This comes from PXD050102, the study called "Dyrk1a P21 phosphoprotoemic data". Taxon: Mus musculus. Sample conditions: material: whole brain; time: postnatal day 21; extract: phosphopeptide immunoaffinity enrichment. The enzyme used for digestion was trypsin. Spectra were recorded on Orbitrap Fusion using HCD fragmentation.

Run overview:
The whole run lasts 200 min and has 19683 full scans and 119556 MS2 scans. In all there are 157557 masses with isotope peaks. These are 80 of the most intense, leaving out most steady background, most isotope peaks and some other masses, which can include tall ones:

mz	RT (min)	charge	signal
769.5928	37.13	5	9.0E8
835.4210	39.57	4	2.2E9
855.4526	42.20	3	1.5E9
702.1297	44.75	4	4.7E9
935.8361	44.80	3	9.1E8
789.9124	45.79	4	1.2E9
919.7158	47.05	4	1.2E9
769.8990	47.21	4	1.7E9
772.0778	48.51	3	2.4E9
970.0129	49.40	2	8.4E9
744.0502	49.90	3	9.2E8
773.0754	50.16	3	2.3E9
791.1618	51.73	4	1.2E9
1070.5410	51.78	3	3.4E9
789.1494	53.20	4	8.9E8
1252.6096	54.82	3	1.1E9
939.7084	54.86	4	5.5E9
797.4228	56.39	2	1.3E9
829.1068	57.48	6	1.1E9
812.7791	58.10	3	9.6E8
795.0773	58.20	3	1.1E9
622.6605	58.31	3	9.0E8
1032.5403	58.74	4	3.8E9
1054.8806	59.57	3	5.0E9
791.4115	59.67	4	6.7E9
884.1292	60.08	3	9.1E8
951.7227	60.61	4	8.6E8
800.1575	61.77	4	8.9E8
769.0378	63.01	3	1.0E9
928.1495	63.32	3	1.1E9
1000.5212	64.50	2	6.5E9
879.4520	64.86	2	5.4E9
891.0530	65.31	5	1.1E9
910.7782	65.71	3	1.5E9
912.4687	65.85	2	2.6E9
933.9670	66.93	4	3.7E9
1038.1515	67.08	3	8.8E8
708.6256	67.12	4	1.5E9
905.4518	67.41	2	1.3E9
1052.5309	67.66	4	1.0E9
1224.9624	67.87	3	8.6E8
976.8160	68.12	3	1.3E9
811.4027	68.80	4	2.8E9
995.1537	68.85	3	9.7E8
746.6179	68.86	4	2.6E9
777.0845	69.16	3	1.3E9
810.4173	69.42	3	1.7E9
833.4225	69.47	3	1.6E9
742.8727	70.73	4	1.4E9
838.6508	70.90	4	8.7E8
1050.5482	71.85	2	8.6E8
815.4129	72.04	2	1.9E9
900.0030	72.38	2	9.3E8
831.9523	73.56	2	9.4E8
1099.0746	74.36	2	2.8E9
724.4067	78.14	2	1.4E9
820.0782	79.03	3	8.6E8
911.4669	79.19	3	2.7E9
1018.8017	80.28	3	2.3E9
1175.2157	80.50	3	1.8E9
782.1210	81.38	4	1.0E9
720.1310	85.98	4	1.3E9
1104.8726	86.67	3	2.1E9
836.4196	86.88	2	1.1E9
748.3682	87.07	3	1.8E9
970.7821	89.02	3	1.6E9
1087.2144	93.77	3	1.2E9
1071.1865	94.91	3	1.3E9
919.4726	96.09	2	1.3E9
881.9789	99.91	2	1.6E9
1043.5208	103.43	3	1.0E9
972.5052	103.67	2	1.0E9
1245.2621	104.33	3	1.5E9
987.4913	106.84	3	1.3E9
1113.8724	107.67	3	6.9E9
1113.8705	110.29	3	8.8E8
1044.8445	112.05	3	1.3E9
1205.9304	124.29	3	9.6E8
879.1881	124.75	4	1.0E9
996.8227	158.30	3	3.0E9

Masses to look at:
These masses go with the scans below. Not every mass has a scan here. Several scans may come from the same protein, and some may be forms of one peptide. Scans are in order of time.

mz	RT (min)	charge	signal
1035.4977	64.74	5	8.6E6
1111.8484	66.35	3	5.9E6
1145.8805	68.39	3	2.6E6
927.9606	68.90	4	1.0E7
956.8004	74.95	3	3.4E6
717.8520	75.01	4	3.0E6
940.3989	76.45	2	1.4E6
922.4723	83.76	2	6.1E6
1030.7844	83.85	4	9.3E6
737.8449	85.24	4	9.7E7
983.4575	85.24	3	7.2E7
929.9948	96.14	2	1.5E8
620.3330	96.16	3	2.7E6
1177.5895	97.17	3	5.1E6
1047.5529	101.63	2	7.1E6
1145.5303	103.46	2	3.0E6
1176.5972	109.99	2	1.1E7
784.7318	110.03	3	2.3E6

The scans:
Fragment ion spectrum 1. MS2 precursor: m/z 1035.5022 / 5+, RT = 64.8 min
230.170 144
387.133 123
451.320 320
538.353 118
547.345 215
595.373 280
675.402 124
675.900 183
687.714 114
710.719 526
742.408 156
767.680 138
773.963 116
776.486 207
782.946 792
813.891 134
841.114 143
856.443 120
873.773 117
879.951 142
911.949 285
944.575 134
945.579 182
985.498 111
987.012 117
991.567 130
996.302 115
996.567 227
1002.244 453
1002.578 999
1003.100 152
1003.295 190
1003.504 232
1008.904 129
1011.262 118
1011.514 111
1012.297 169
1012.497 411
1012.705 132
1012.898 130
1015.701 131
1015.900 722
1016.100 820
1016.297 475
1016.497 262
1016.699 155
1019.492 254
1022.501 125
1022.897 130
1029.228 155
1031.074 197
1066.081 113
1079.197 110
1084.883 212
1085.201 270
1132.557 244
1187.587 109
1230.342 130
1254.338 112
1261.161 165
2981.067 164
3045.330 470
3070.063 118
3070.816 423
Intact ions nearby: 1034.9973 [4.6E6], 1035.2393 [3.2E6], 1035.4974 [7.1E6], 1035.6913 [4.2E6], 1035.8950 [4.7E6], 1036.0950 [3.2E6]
Labelled peaks: [(1016.100, "parent-98^5 iso2"), (782.946, "b9^2"), (1015.900, "parent-98^5 iso1"), (1016.297, "parent-98^5 iso3"), (451.320, "y1"), (911.949, "y14^2"), (595.373, "y3"), (1019.492, "b22^3"), (547.345, "b4^2"), (1031.074, "b14^2"), (742.408, "y4"), (879.951, "y14-64^2"), (813.891, "y12^2"), (1015.701, "parent-98^5"), (1022.501, "parent-64^5"), (538.353, "y2"), (687.714, "b14^3"), (1187.587, "y8")]
Top hit: (tmtpro)-NIEK(tmtpro)PTGTDPAGRDS(ph)PIQSC(cam)QDLT(ph)PVSHSQSETQM(ox)GSK(tmtpro) isolated at M+1 - 0.50; else (tmtpro)-NIEK(tmtpro)PTGTDPAGRDS(ph)PIQS(ph)C(cam)QDLTPVSHSQSETQM(ox)GSK(tmtpro) isolated at M+1 - 0.20; else (tmtpro)-NIEK(tmtpro)PTGTDPAGRDSPIQS(ph)C(cam)QDLT(ph)PVSHSQSETQM(ox)GSK(tmtpro) isolated at M+1 - 0.15; else another sequence or form - 0.15
Too few site-determining ions to place the modification firmly.
From: Netrin receptor DCC (Dcc, P70211)

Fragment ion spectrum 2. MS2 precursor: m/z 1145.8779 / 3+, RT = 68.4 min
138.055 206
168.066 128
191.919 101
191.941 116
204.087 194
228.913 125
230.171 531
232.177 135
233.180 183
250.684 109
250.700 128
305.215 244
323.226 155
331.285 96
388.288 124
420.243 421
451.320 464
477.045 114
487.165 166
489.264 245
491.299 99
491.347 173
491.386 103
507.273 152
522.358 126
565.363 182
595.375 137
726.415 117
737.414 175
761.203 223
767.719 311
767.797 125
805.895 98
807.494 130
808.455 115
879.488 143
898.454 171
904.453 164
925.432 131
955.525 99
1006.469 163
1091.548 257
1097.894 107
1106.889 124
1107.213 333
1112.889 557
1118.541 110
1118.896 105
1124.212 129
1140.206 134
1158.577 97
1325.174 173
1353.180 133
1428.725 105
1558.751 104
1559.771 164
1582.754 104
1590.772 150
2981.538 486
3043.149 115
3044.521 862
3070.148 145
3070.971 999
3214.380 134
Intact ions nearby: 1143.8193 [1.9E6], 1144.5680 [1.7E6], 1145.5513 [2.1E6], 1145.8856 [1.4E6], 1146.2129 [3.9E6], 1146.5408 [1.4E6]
Labelled peaks: [(451.320, "y1"), (420.243, "b1"), (489.264, "b2-98"), (305.215, "tag ion"), (595.375, "y3"), (1140.206, "parent-17^3"), (925.432, "b5"), (726.415, "y4"), (955.525, "y6"), (805.895, "y12^2")]
Top hit: (tmtpro)-DS(ph)PIQSC(cam)QDLTPVSHSQSETQMGSK(tmtpro) - 0.55; else (tmtpro)-DSPIQS(ph)C(cam)QDLTPVSHSQSETQMGSK(tmtpro) - 0.25; else another sequence or form - 0.20
Too few site-determining ions to place the modification firmly.
From: Netrin receptor DCC (Dcc, P70211)

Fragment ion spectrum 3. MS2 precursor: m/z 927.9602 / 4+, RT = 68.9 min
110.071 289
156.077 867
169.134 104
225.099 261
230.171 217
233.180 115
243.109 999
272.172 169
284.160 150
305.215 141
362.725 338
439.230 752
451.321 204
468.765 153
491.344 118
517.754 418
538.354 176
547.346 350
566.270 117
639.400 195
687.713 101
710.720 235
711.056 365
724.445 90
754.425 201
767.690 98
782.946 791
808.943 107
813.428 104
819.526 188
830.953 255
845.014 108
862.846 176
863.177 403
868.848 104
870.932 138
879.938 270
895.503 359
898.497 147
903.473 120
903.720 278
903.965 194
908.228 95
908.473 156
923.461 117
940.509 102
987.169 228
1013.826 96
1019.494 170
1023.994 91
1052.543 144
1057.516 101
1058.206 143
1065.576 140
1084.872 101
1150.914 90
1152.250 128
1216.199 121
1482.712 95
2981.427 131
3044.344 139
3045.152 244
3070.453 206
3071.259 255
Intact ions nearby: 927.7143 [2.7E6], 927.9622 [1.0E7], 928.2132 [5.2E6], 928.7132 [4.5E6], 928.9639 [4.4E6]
Labelled peaks: [(243.109, "y2"), (156.077, "y1"), (782.946, "b9^2"), (439.230, "y4"), (895.503, "b12^2"), (547.346, "b4^2"), (110.071, "Imm-H"), (903.720, "parent-98^4 iso1"), (225.099, "y2-18"), (903.965, "parent-98^4 iso2"), (1019.494, "b22^3"), (284.160, "PVS internal"), (305.215, "tag ion"), (1065.576, "b15-98^2"), (903.473, "parent-98^4"), (923.461, "parent-18^4"), (813.428, "b17^3"), (687.713, "b14^3"), (1023.994, "y19-98^2")]
Top hit: (tmtpro)-NIEK(tmtpro)PTGTDPAGRDS(ph)PIQSC(cam)QDLTPVSH - 0.70; else (tmtpro)-NIEK(tmtpro)PTGTDPAGRDSPIQSC(cam)QDLT(ph)PVSH - 0.15; else another sequence or form - 0.15
Too few site-determining ions to place the modification firmly.
From: Netrin receptor DCC (Dcc, P70211)

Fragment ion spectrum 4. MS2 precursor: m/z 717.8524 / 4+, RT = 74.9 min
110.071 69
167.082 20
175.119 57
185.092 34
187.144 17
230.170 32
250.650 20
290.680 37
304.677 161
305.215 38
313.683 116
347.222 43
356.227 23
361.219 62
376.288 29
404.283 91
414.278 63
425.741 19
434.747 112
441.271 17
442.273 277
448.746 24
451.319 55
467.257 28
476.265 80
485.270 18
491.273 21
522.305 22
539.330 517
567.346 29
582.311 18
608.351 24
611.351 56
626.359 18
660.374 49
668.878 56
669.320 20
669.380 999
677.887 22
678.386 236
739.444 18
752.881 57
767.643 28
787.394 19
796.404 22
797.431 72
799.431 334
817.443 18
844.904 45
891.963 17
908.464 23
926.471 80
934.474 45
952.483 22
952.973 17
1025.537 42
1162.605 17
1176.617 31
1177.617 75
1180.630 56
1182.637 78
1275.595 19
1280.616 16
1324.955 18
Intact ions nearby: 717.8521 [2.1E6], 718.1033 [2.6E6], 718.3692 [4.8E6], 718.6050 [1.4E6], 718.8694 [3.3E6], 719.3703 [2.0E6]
Labelled peaks: [(539.330, "b2"), (442.273, "b1"), (304.677, "b3-18^2"), (313.683, "b3^2"), (434.747, "b5^2"), (926.471, "y4"), (476.265, "b6-18^2"), (797.431, "y3"), (110.071, "Imm-H"), (414.278, "a1"), (361.219, "b4-18^2"), (752.881, "y10^2"), (611.351, "y2"), (451.319, "y1"), (844.904, "b13-18^2"), (1025.537, "y5"), (305.215, "tag ion"), (185.092, "PS internal"), (608.351, "b3-18"), (908.464, "y4-18"), (167.082, "PS-18 internal"), (425.741, "b5-18^2"), (787.394, "y11-98^2"), (485.270, "b6^2"), (626.359, "b3"), (739.444, "b4"), (1162.605, "y6")]
Top hit: (tmtpro)-HPSIETLDS(ph)PTGSHVEWC(cam)K(tmtpro) - 0.95
From: Phosphatidylinositol-3-phosphate phosphatase MTMR1 (Mtmr1, Q9Z2C4)

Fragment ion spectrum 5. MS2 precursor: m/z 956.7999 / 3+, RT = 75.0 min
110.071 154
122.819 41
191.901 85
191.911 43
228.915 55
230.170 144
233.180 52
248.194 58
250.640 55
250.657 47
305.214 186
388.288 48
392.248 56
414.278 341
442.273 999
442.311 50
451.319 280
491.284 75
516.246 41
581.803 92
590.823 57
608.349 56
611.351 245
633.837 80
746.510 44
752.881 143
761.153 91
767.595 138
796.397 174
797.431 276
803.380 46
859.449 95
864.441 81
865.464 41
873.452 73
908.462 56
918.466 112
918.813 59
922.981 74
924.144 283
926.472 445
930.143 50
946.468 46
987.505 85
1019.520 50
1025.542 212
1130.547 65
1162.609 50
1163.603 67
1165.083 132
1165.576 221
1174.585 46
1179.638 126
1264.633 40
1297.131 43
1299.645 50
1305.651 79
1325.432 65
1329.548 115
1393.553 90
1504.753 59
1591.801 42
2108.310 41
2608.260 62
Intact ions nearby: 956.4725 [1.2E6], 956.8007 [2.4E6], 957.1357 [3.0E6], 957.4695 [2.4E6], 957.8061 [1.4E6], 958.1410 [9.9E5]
Same neutral mass as scan 4, in a different charge state and at about the same time. A modification may sit on another residue here, which would move the fragments between the two sites. Recurring here: scan 4's b1, y1, y2, y3, y4, y5, y6 and y10^2.
Labelled peaks: [(442.273, "b1"), (926.472, "y4"), (414.278, "a1"), (924.144, "parent-98^3"), (451.319, "y1"), (797.431, "y3"), (611.351, "y2"), (1165.576, "y18-98^2 iso1"), (1025.542, "y5"), (305.214, "tag ion"), (796.397, "y11^2"), (110.071, "Imm-H"), (752.881, "y10^2"), (1165.083, "y18-98^2"), (1179.638, "b8-98"), (987.505, "b16-98^2"), (633.837, "b9-98^2"), (922.981, "b15-98^2"), (873.452, "b14-98^2"), (1163.603, "y6 iso1"), (1504.753, "y10"), (908.462, "y4-18"), (608.349, "b3-98"), (1162.609, "y6"), (1591.801, "y11"), (516.246, "b6-18^2")]
Top hit: (tmtpro)-HPS(ph)IETLDSPTGSHVEWC(cam)K(tmtpro) - 0.80; else (tmtpro)-HPSIET(ph)LDSPTGSHVEWC(cam)K(tmtpro) - 0.15
Too few site-determining ions to place the modification firmly.
From: Phosphatidylinositol-3-phosphate phosphatase MTMR1 (Mtmr1, Q9Z2C4)

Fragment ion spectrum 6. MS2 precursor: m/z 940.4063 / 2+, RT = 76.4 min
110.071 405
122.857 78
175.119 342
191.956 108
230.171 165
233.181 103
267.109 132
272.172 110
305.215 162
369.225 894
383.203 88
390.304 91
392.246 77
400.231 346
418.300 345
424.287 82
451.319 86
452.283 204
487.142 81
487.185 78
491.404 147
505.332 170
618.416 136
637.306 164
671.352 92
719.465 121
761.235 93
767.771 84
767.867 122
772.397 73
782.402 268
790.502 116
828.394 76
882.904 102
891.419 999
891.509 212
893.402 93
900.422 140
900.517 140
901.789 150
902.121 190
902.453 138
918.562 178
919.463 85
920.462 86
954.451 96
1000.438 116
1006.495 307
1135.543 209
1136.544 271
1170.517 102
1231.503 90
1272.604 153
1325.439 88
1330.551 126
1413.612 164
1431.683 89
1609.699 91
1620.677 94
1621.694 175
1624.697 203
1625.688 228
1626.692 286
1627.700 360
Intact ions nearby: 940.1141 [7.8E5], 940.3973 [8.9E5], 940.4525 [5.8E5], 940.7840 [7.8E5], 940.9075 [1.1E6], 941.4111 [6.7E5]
Labelled peaks: [(891.419, "parent-98^2"), (369.225, "y3"), (175.119, "y1"), (782.402, "y7-98"), (452.283, "b1"), (1413.612, "b10-98"), (305.215, "tag ion"), (1330.551, "y12-98"), (1000.438, "b6"), (272.172, "y2"), (1170.517, "y11-98"), (954.451, "y9-98"), (671.352, "a3"), (1231.503, "b8"), (424.287, "a1"), (828.394, "b4")]
Top hit: (tmtpro)-FC(cam)SEGDC(cam)AIS(ph)PPR - 0.99
From: PH and SEC7 domain-containing protein 1 (Psd, Q5DTT2)

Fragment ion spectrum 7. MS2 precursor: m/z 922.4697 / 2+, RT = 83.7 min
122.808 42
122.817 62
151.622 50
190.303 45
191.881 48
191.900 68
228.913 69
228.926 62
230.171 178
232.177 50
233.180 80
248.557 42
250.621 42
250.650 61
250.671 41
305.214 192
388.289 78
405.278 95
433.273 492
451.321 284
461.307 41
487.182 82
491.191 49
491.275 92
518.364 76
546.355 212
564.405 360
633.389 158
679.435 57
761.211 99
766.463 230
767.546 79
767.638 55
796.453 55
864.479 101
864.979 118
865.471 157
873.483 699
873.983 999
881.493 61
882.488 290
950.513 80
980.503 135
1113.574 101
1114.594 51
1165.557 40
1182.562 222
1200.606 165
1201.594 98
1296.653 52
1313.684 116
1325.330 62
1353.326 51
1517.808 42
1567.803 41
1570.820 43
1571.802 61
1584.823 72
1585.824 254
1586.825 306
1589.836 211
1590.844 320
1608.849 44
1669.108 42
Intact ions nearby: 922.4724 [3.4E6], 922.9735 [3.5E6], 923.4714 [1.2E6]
Labelled peaks: [(873.983, "parent-98^2 iso1"), (873.483, "parent-98^2"), (433.273, "b1"), (564.405, "y2"), (451.321, "y1"), (766.463, "y4"), (1182.562, "b8-98"), (546.355, "b2"), (305.214, "tag ion"), (1200.606, "y8-98"), (633.389, "b3"), (865.471, "b5-98"), (980.503, "b6-98"), (1313.684, "y9-98"), (1113.574, "y7-98"), (405.278, "a1"), (950.513, "y6-98"), (518.364, "a2"), (881.493, "y5"), (679.435, "y3"), (796.453, "b4")]
Top hit: (tmtpro)-QLSYS(ph)DSDLK(tmtpro) - 0.99
From: Protein tyrosine phosphatase domain-containing protein 1 (Ptpdc1, Q6NZK8)

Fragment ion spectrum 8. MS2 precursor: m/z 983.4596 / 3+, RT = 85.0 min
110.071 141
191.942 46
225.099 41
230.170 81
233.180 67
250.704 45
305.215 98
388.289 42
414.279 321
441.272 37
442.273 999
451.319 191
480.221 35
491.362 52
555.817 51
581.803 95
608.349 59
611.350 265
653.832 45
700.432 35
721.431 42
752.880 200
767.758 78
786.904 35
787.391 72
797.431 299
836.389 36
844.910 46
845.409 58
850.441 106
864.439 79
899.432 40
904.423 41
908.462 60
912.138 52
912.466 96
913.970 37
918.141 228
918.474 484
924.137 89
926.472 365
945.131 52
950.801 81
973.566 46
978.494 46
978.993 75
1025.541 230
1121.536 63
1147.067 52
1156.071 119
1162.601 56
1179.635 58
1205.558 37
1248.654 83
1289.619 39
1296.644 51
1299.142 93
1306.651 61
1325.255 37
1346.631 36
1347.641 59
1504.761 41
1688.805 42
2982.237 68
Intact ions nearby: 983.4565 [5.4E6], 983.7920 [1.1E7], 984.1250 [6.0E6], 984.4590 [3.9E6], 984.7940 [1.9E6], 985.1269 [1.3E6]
Against scan 4, this peptide measures about 79.98 Da heavier. Shared peaks include scan 4's b1, y1, y2, y3, y4, y5 and y10^2.
Labelled peaks: [(442.273, "b1"), (926.472, "y4"), (414.279, "a1"), (797.431, "y3"), (611.350, "y2"), (1025.541, "y5"), (752.880, "y10^2"), (451.319, "y1"), (110.071, "Imm-H"), (305.215, "tag ion"), (950.801, "parent-98^3"), (787.391, "y11-98^2"), (1306.651, "y8"), (908.462, "y4-18"), (608.349, "b3-98"), (1347.641, "b9-98 iso1"), (1179.635, "b8-98"), (653.832, "y8^2"), (721.431, "b4-98"), (1504.761, "y10"), (225.099, "SH internal"), (1289.619, "y8-17"), (836.389, "y11^2"), (1346.631, "b9-98"), (480.221, "PTGSH internal")]
Top hit: (tmtpro)-HPS(ph)IETLDS(ph)PTGSHVEWC(cam)K(tmtpro) - 0.85; else (tmtpro)-HPSIET(ph)LDS(ph)PTGSHVEWC(cam)K(tmtpro) - 0.15
Too few site-determining ions to place the modification firmly.
From: Phosphatidylinositol-3-phosphate phosphatase MTMR1 (Mtmr1, Q9Z2C4)

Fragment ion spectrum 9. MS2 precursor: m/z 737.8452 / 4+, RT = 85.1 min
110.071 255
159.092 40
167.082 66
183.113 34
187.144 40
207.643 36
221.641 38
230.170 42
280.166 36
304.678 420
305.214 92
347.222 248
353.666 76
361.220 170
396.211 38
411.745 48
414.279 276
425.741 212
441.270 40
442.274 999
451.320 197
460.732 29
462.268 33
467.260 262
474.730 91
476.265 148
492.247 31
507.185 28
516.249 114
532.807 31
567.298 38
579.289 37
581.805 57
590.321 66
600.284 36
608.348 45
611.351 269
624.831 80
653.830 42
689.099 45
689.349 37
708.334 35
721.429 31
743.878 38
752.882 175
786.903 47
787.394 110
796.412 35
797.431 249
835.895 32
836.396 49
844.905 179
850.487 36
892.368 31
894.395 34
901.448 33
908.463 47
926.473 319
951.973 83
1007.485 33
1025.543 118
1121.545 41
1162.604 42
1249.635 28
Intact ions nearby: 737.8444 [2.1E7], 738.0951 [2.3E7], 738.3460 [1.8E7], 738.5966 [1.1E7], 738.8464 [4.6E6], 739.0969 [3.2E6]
Same neutral mass as scan 8, in a different charge state and at about the same time. Recurring here: that scan's b1, y1, y2, y3, y4, y5, y8^2 and y10^2.
Labelled peaks: [(442.274, "b1"), (304.678, "b3-98^2"), (926.473, "y4"), (414.279, "a1"), (611.351, "y2"), (110.071, "Imm-H"), (797.431, "y3"), (425.741, "b5-98^2"), (451.320, "y1"), (844.905, "b13-98^2"), (752.882, "y10^2"), (361.220, "b4-98^2"), (476.265, "b6-98^2"), (1025.543, "y5"), (516.249, "b6-18^2"), (787.394, "y11-98^2"), (305.214, "tag ion"), (474.730, "b5^2"), (951.973, "y14-98^2"), (353.666, "b3^2"), (590.321, "b8-98^2"), (908.463, "y4-18"), (608.348, "b3-98"), (653.830, "y8^2"), (159.092, "Imm-W"), (743.878, "y10-18^2"), (221.641, "b1^2"), (579.289, "PTGSHV internal"), (901.448, "y13-98^2"), (721.429, "b4-98"), (532.807, "b7-98^2"), (507.185, "PS(ph)IE internal"), (1249.635, "y7")]
Top hit: (tmtpro)-HPS(ph)IETLDS(ph)PTGSHVEWC(cam)K(tmtpro) - 0.95
From: Phosphatidylinositol-3-phosphate phosphatase MTMR1 (Mtmr1, Q9Z2C4)

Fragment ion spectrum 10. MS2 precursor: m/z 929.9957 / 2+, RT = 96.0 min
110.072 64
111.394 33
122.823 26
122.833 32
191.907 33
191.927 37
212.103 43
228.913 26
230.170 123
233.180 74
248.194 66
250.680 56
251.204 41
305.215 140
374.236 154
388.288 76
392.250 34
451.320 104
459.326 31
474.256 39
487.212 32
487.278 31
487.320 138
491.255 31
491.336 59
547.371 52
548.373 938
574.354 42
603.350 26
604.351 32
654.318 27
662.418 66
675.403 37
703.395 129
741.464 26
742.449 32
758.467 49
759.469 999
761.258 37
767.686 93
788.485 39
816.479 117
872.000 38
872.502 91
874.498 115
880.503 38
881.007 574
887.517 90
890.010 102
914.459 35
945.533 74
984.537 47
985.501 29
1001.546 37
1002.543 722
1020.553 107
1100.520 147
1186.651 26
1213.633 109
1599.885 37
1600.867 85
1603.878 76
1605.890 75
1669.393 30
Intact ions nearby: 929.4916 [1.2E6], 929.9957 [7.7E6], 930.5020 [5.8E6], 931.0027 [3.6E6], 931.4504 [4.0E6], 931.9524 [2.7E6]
Labelled peaks: [(759.469, "y4"), (548.373, "y2"), (1002.543, "b7-98"), (881.007, "parent-98^2"), (1100.520, "b7"), (305.215, "tag ion"), (487.320, "b2-98"), (703.395, "b4-98"), (816.479, "b5-98"), (874.498, "y5"), (1213.633, "b9-98"), (451.320, "y1"), (887.517, "b6-98"), (945.533, "y6"), (662.418, "y3"), (212.103, "PN internal"), (574.354, "b3-98"), (914.459, "b5"), (742.449, "y4-17"), (985.501, "b6"), (654.318, "b3-18"), (741.464, "y4-18")]
Top hit: (tmtpro)-S(ph)LSELADPNPK(tmtpro) - 0.85; else (tmtpro)-SLS(ph)ELADPNPK(tmtpro) - 0.10
Too few site-determining ions to place the modification firmly.
From: PH and SEC7 domain-containing protein 1 (Psd, Q5DTT2)

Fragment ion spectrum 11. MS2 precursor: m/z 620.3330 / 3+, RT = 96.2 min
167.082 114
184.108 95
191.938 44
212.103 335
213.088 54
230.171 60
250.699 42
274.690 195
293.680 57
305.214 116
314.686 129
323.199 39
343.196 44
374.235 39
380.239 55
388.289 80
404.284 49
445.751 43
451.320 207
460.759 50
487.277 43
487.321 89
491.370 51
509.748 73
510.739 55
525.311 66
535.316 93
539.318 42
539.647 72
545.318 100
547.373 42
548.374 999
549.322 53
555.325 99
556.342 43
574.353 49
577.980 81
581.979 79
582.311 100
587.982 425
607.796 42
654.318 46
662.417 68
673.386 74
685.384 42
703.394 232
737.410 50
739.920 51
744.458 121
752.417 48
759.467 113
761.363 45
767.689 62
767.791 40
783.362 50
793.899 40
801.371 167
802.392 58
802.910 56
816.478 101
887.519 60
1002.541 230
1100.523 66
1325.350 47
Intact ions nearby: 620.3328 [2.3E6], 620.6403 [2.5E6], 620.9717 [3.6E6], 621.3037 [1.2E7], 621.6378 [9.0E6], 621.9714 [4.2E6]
The same neutral mass as scan 10, at another charge and at about the same time. Shared peaks include that scan's b7, y1, y2, y3 and y4.
Labelled peaks: [(548.374, "y2"), (212.103, "PN internal"), (703.394, "b4-98"), (1002.541, "b7-98"), (451.320, "y1"), (274.690, "y2^2"), (801.371, "b4"), (305.214, "tag ion"), (759.467, "y4"), (816.478, "b5-98"), (184.108, "PN-28 internal"), (487.321, "b2-98"), (662.417, "y3"), (1100.523, "b7"), (887.519, "b6-98"), (380.239, "y4^2"), (213.088, "DP internal"), (783.362, "b4-18"), (574.353, "b3-98"), (654.318, "b3-18"), (685.384, "y10-18^2"), (323.199, "y3-17^2")]
Top hit: (tmtpro)-S(ph)LSELADPNPK(tmtpro) - 0.95
From: PH and SEC7 domain-containing protein 1 (Psd, Q5DTT2)

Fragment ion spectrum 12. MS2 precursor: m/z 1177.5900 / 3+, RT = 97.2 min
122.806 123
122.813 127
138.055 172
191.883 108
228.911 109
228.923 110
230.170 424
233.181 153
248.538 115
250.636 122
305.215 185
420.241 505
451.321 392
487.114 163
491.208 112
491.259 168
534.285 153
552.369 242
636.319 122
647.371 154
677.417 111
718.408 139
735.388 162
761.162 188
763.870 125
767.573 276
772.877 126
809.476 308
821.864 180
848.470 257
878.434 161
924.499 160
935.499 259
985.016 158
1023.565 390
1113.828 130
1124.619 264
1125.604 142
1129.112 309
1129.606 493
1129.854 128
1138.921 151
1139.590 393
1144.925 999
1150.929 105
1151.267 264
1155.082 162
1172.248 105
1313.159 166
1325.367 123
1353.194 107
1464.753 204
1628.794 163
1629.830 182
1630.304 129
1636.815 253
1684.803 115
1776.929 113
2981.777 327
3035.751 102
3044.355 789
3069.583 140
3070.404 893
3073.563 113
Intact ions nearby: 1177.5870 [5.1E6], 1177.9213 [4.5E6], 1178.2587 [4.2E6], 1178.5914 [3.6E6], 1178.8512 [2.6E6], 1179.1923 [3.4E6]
Labelled peaks: [(1144.925, "parent-98^3"), (420.241, "b1"), (1129.606, "y17^2 iso1"), (451.321, "y1"), (1023.565, "y6"), (1129.112, "y17^2"), (809.476, "y4"), (1124.619, "y7"), (552.369, "y2"), (1464.753, "y10"), (305.215, "tag ion"), (821.864, "b12^2"), (1155.082, "b19-98^2"), (878.434, "b5"), (924.499, "y5"), (985.016, "b16-98^2"), (647.371, "b3"), (534.285, "b2"), (718.408, "b4"), (772.877, "b12-98^2")]
Top hit: (tmtpro)-DNLAC(cam)AS(ph)ASPDRIPTLPQDTVDQETK(tmtpro) - 0.55; else (tmtpro)-DNLAC(cam)ASAS(ph)PDRIPTLPQDTVDQETK(tmtpro) - 0.45
Too few site-determining ions to place the modification firmly.
From: Polycomb group protein ASXL1 (Asxl1, P59598)

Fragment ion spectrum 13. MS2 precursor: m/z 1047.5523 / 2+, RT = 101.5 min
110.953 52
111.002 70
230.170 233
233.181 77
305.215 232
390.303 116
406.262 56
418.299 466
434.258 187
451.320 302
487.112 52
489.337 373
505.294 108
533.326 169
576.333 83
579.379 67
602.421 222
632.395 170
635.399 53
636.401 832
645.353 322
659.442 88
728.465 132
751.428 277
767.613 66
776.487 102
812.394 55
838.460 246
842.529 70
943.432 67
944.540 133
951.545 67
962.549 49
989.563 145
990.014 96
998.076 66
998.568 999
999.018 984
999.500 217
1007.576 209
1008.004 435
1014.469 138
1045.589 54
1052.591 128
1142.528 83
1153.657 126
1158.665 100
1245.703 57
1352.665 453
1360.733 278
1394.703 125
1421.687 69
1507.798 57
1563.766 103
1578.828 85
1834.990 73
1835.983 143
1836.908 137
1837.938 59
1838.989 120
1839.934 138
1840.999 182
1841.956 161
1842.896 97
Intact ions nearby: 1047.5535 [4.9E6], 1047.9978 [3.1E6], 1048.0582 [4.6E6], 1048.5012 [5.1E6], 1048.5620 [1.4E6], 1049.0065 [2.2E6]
Labelled peaks: [(998.568, "parent-98^2"), (636.401, "y3"), (418.299, "b1"), (489.337, "b2"), (451.320, "y1"), (1360.733, "b11-98"), (751.428, "y4"), (305.215, "tag ion"), (602.421, "b3"), (944.540, "b7-18"), (728.465, "b5-18"), (1394.703, "y11-98"), (390.303, "a1"), (1158.665, "b9-18"), (659.442, "b4"), (1578.828, "y13-98"), (579.379, "y2"), (1245.703, "b10-98"), (1507.798, "y12-98"), (1045.589, "b8-18"), (962.549, "b7")]
Top hit: (tmtpro)-LALGSTDTLS(ph)N(deam)GQK(tmtpro) - 0.90
From: PH and SEC7 domain-containing protein 1 (Psd, Q5DTT2)

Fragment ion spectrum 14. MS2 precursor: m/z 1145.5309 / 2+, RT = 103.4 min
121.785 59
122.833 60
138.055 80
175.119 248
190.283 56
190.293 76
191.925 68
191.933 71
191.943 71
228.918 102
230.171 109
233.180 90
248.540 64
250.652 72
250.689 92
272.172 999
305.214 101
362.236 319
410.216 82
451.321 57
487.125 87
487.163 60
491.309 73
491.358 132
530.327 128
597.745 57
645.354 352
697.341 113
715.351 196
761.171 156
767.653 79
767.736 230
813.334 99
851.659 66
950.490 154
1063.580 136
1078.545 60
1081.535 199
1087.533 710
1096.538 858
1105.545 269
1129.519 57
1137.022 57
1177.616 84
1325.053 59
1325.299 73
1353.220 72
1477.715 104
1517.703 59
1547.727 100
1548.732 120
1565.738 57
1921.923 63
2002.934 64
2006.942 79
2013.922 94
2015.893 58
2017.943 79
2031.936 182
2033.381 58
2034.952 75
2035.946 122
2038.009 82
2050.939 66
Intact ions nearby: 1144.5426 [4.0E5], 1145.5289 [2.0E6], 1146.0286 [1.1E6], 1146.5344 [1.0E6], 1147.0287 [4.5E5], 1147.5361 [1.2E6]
Labelled peaks: [(272.172, "y2"), (1096.538, "parent-98^2"), (645.354, "b4"), (362.236, "b1"), (175.119, "y1"), (715.351, "y6-98"), (950.490, "b7"), (1063.580, "b8"), (530.327, "b3"), (1548.732, "y14-98 iso1"), (1477.715, "b12"), (305.214, "tag ion"), (1547.727, "y14-98"), (813.334, "y6"), (1177.616, "b9"), (2017.943, "b17-98"), (1137.022, "parent-17^2")]
Top hit: (tmtpro)-GPADTGFLNQGDTWSS(ph)PR - 0.90; else (tmtpro)-GPADTGFLNQGDTWS(ph)SPR - 0.05
Too few site-determining ions to place the modification firmly.
From: PH and SEC7 domain-containing protein 1 (Psd, Q5DTT2)

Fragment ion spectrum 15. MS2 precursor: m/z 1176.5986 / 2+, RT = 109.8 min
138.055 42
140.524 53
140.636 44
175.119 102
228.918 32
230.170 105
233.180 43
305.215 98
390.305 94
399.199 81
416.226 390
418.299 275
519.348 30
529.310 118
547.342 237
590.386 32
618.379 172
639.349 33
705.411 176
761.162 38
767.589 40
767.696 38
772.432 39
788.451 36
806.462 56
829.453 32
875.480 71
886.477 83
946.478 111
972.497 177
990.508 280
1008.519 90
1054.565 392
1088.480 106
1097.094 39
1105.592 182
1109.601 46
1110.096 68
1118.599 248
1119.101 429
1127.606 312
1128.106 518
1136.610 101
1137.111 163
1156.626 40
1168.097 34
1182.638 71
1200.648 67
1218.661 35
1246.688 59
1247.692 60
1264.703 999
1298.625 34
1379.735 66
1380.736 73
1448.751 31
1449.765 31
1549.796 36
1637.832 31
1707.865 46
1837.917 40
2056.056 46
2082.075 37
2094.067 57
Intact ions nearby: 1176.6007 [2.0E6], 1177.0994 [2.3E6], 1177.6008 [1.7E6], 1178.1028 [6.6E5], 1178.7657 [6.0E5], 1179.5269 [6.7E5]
Labelled peaks: [(1264.703, "y14"), (1128.106, "parent-98^2 iso1"), (1054.565, "y12"), (416.226, "y4"), (1127.606, "parent-98^2"), (990.508, "b7-98"), (418.299, "b1"), (547.342, "b2"), (705.411, "b4"), (618.379, "b3"), (529.310, "y5"), (1088.480, "b7"), (175.119, "y1"), (305.215, "tag ion"), (390.305, "a1"), (886.477, "y10"), (399.199, "y4-17"), (1380.736, "y15 iso1"), (875.480, "b6-98"), (1200.648, "b9-98"), (1379.735, "y15"), (1247.692, "y14-18 iso1"), (1246.688, "y14-18"), (806.462, "b5"), (1707.865, "y19-98"), (772.432, "y8"), (1549.796, "y17-98"), (788.451, "b5-18"), (1298.625, "b9"), (590.386, "a3"), (829.453, "y9"), (1449.765, "y16-98 iso1"), (1448.751, "y16-98"), (519.348, "a2")]
Top hit: (tmtpro)-LEASTS(ph)DPLPAGGGSVLPGSR - 0.98
From: PH and SEC7 domain-containing protein 1 (Psd, Q5DTT2)

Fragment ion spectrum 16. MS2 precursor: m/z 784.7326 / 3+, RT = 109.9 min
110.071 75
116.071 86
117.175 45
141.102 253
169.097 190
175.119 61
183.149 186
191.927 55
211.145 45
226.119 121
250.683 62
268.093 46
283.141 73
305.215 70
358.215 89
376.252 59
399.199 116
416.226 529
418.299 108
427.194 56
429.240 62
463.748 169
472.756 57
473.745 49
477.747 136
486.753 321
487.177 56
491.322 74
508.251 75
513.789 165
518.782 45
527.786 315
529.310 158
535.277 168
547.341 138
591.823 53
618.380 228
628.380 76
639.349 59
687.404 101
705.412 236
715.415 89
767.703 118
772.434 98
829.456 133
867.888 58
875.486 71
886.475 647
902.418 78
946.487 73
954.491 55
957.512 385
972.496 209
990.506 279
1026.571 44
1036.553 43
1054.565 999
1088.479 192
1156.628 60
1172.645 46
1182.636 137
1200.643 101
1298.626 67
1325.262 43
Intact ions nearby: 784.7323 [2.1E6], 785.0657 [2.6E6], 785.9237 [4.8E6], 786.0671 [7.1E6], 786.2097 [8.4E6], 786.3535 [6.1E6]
The same neutral mass as scan 15, in a different charge state and at about the same time. Recurring here: that scan's b9, y1, y4, y5, y8, y9, y10 and y12.
Labelled peaks: [(1054.565, "y12"), (886.475, "y10"), (416.226, "y4"), (957.512, "y11"), (527.786, "y12^2"), (990.506, "b7-98"), (141.102, "PA-28 internal"), (705.412, "b4"), (618.380, "b3"), (1088.479, "b7"), (169.097, "PA internal"), (183.149, "PL-28 internal"), (529.310, "y5"), (547.341, "b2"), (829.456, "y9"), (226.119, "PAG internal"), (399.199, "y4-17"), (418.299, "b1"), (1200.643, "b9-98"), (687.404, "b4-18"), (772.434, "y8"), (715.415, "y7"), (628.380, "y6"), (283.141, "PAGG internal"), (875.486, "b6-98"), (305.215, "tag ion"), (1298.626, "b9"), (175.119, "y1"), (427.194, "PAGGGS internal"), (211.145, "PL internal"), (518.782, "y12-18^2"), (1036.553, "y12-18")]
Top hit: (tmtpro)-LEASTS(ph)DPLPAGGGSVLPGSR - 0.55; else (tmtpro)-LEAST(ph)SDPLPAGGGSVLPGSR - 0.40
Too few site-determining ions to place the modification firmly.
From: PH and SEC7 domain-containing protein 1 (Psd, Q5DTT2)

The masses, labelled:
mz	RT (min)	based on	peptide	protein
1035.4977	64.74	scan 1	(tmtpro)-NIEK(tmtpro)PTGTDPAGRDS(ph)PIQSC(cam)QDLT(ph)PVSHSQSETQM(ox)GSK(tmtpro) isolated at M+1 (site uncertain)	Dcc
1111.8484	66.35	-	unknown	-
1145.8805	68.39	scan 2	(tmtpro)-DS(ph)PIQSC(cam)QDLTPVSHSQSETQMGSK(tmtpro) (site uncertain)	Dcc
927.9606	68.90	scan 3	(tmtpro)-NIEK(tmtpro)PTGTDPAGRDS(ph)PIQSC(cam)QDLTPVSH (site uncertain)	Dcc
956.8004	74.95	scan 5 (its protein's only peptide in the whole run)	(tmtpro)-HPS(ph)IETLDSPTGSHVEWC(cam)K(tmtpro) (site uncertain)	Mtmr1 (rests on one peptide)
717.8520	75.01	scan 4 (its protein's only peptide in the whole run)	(tmtpro)-HPSIETLDS(ph)PTGSHVEWC(cam)K(tmtpro)	Mtmr1 (rests on one peptide)
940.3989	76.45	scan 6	(tmtpro)-FC(cam)SEGDC(cam)AIS(ph)PPR	Psd
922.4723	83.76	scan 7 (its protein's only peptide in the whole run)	(tmtpro)-QLSYS(ph)DSDLK(tmtpro)	Ptpdc1 (rests on one peptide)
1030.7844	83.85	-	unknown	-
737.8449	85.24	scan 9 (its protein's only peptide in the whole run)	(tmtpro)-HPS(ph)IETLDS(ph)PTGSHVEWC(cam)K(tmtpro)	Mtmr1 (rests on one peptide)
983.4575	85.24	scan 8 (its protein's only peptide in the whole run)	(tmtpro)-HPS(ph)IETLDS(ph)PTGSHVEWC(cam)K(tmtpro) (site uncertain)	Mtmr1 (rests on one peptide)
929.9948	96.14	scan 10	(tmtpro)-S(ph)LSELADPNPK(tmtpro) (site uncertain)	Psd
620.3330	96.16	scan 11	(tmtpro)-S(ph)LSELADPNPK(tmtpro)	Psd
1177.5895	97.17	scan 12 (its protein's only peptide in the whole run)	(tmtpro)-DNLAC(cam)AS(ph)ASPDRIPTLPQDTVDQETK(tmtpro) (site uncertain)	Asxl1 (rests on one peptide)
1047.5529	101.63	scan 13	(tmtpro)-LALGSTDTLS(ph)N(deam)GQK(tmtpro)	Psd
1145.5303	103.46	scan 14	(tmtpro)-GPADTGFLNQGDTWSS(ph)PR (site uncertain)	Psd
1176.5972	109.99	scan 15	(tmtpro)-LEASTS(ph)DPLPAGGGSVLPGSR	Psd
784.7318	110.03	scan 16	(tmtpro)-LEASTS(ph)DPLPAGGGSVLPGSR (site uncertain)	Psd

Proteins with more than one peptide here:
- Scans 1, 2 and 3: 3 peptides of Netrin receptor DCC (Dcc, P70211). These scans cover residues 1164-1201 of its 1447 residues.
- Scans 6, 10, 11, 13, 14, 15 and 16: 5 peptides of PH and SEC7 domain-containing protein 1 (Psd, Q5DTT2). These scans cover residues 8-20, 151-171, 209-226, 539-552 and 720-730 of its 1024 residues.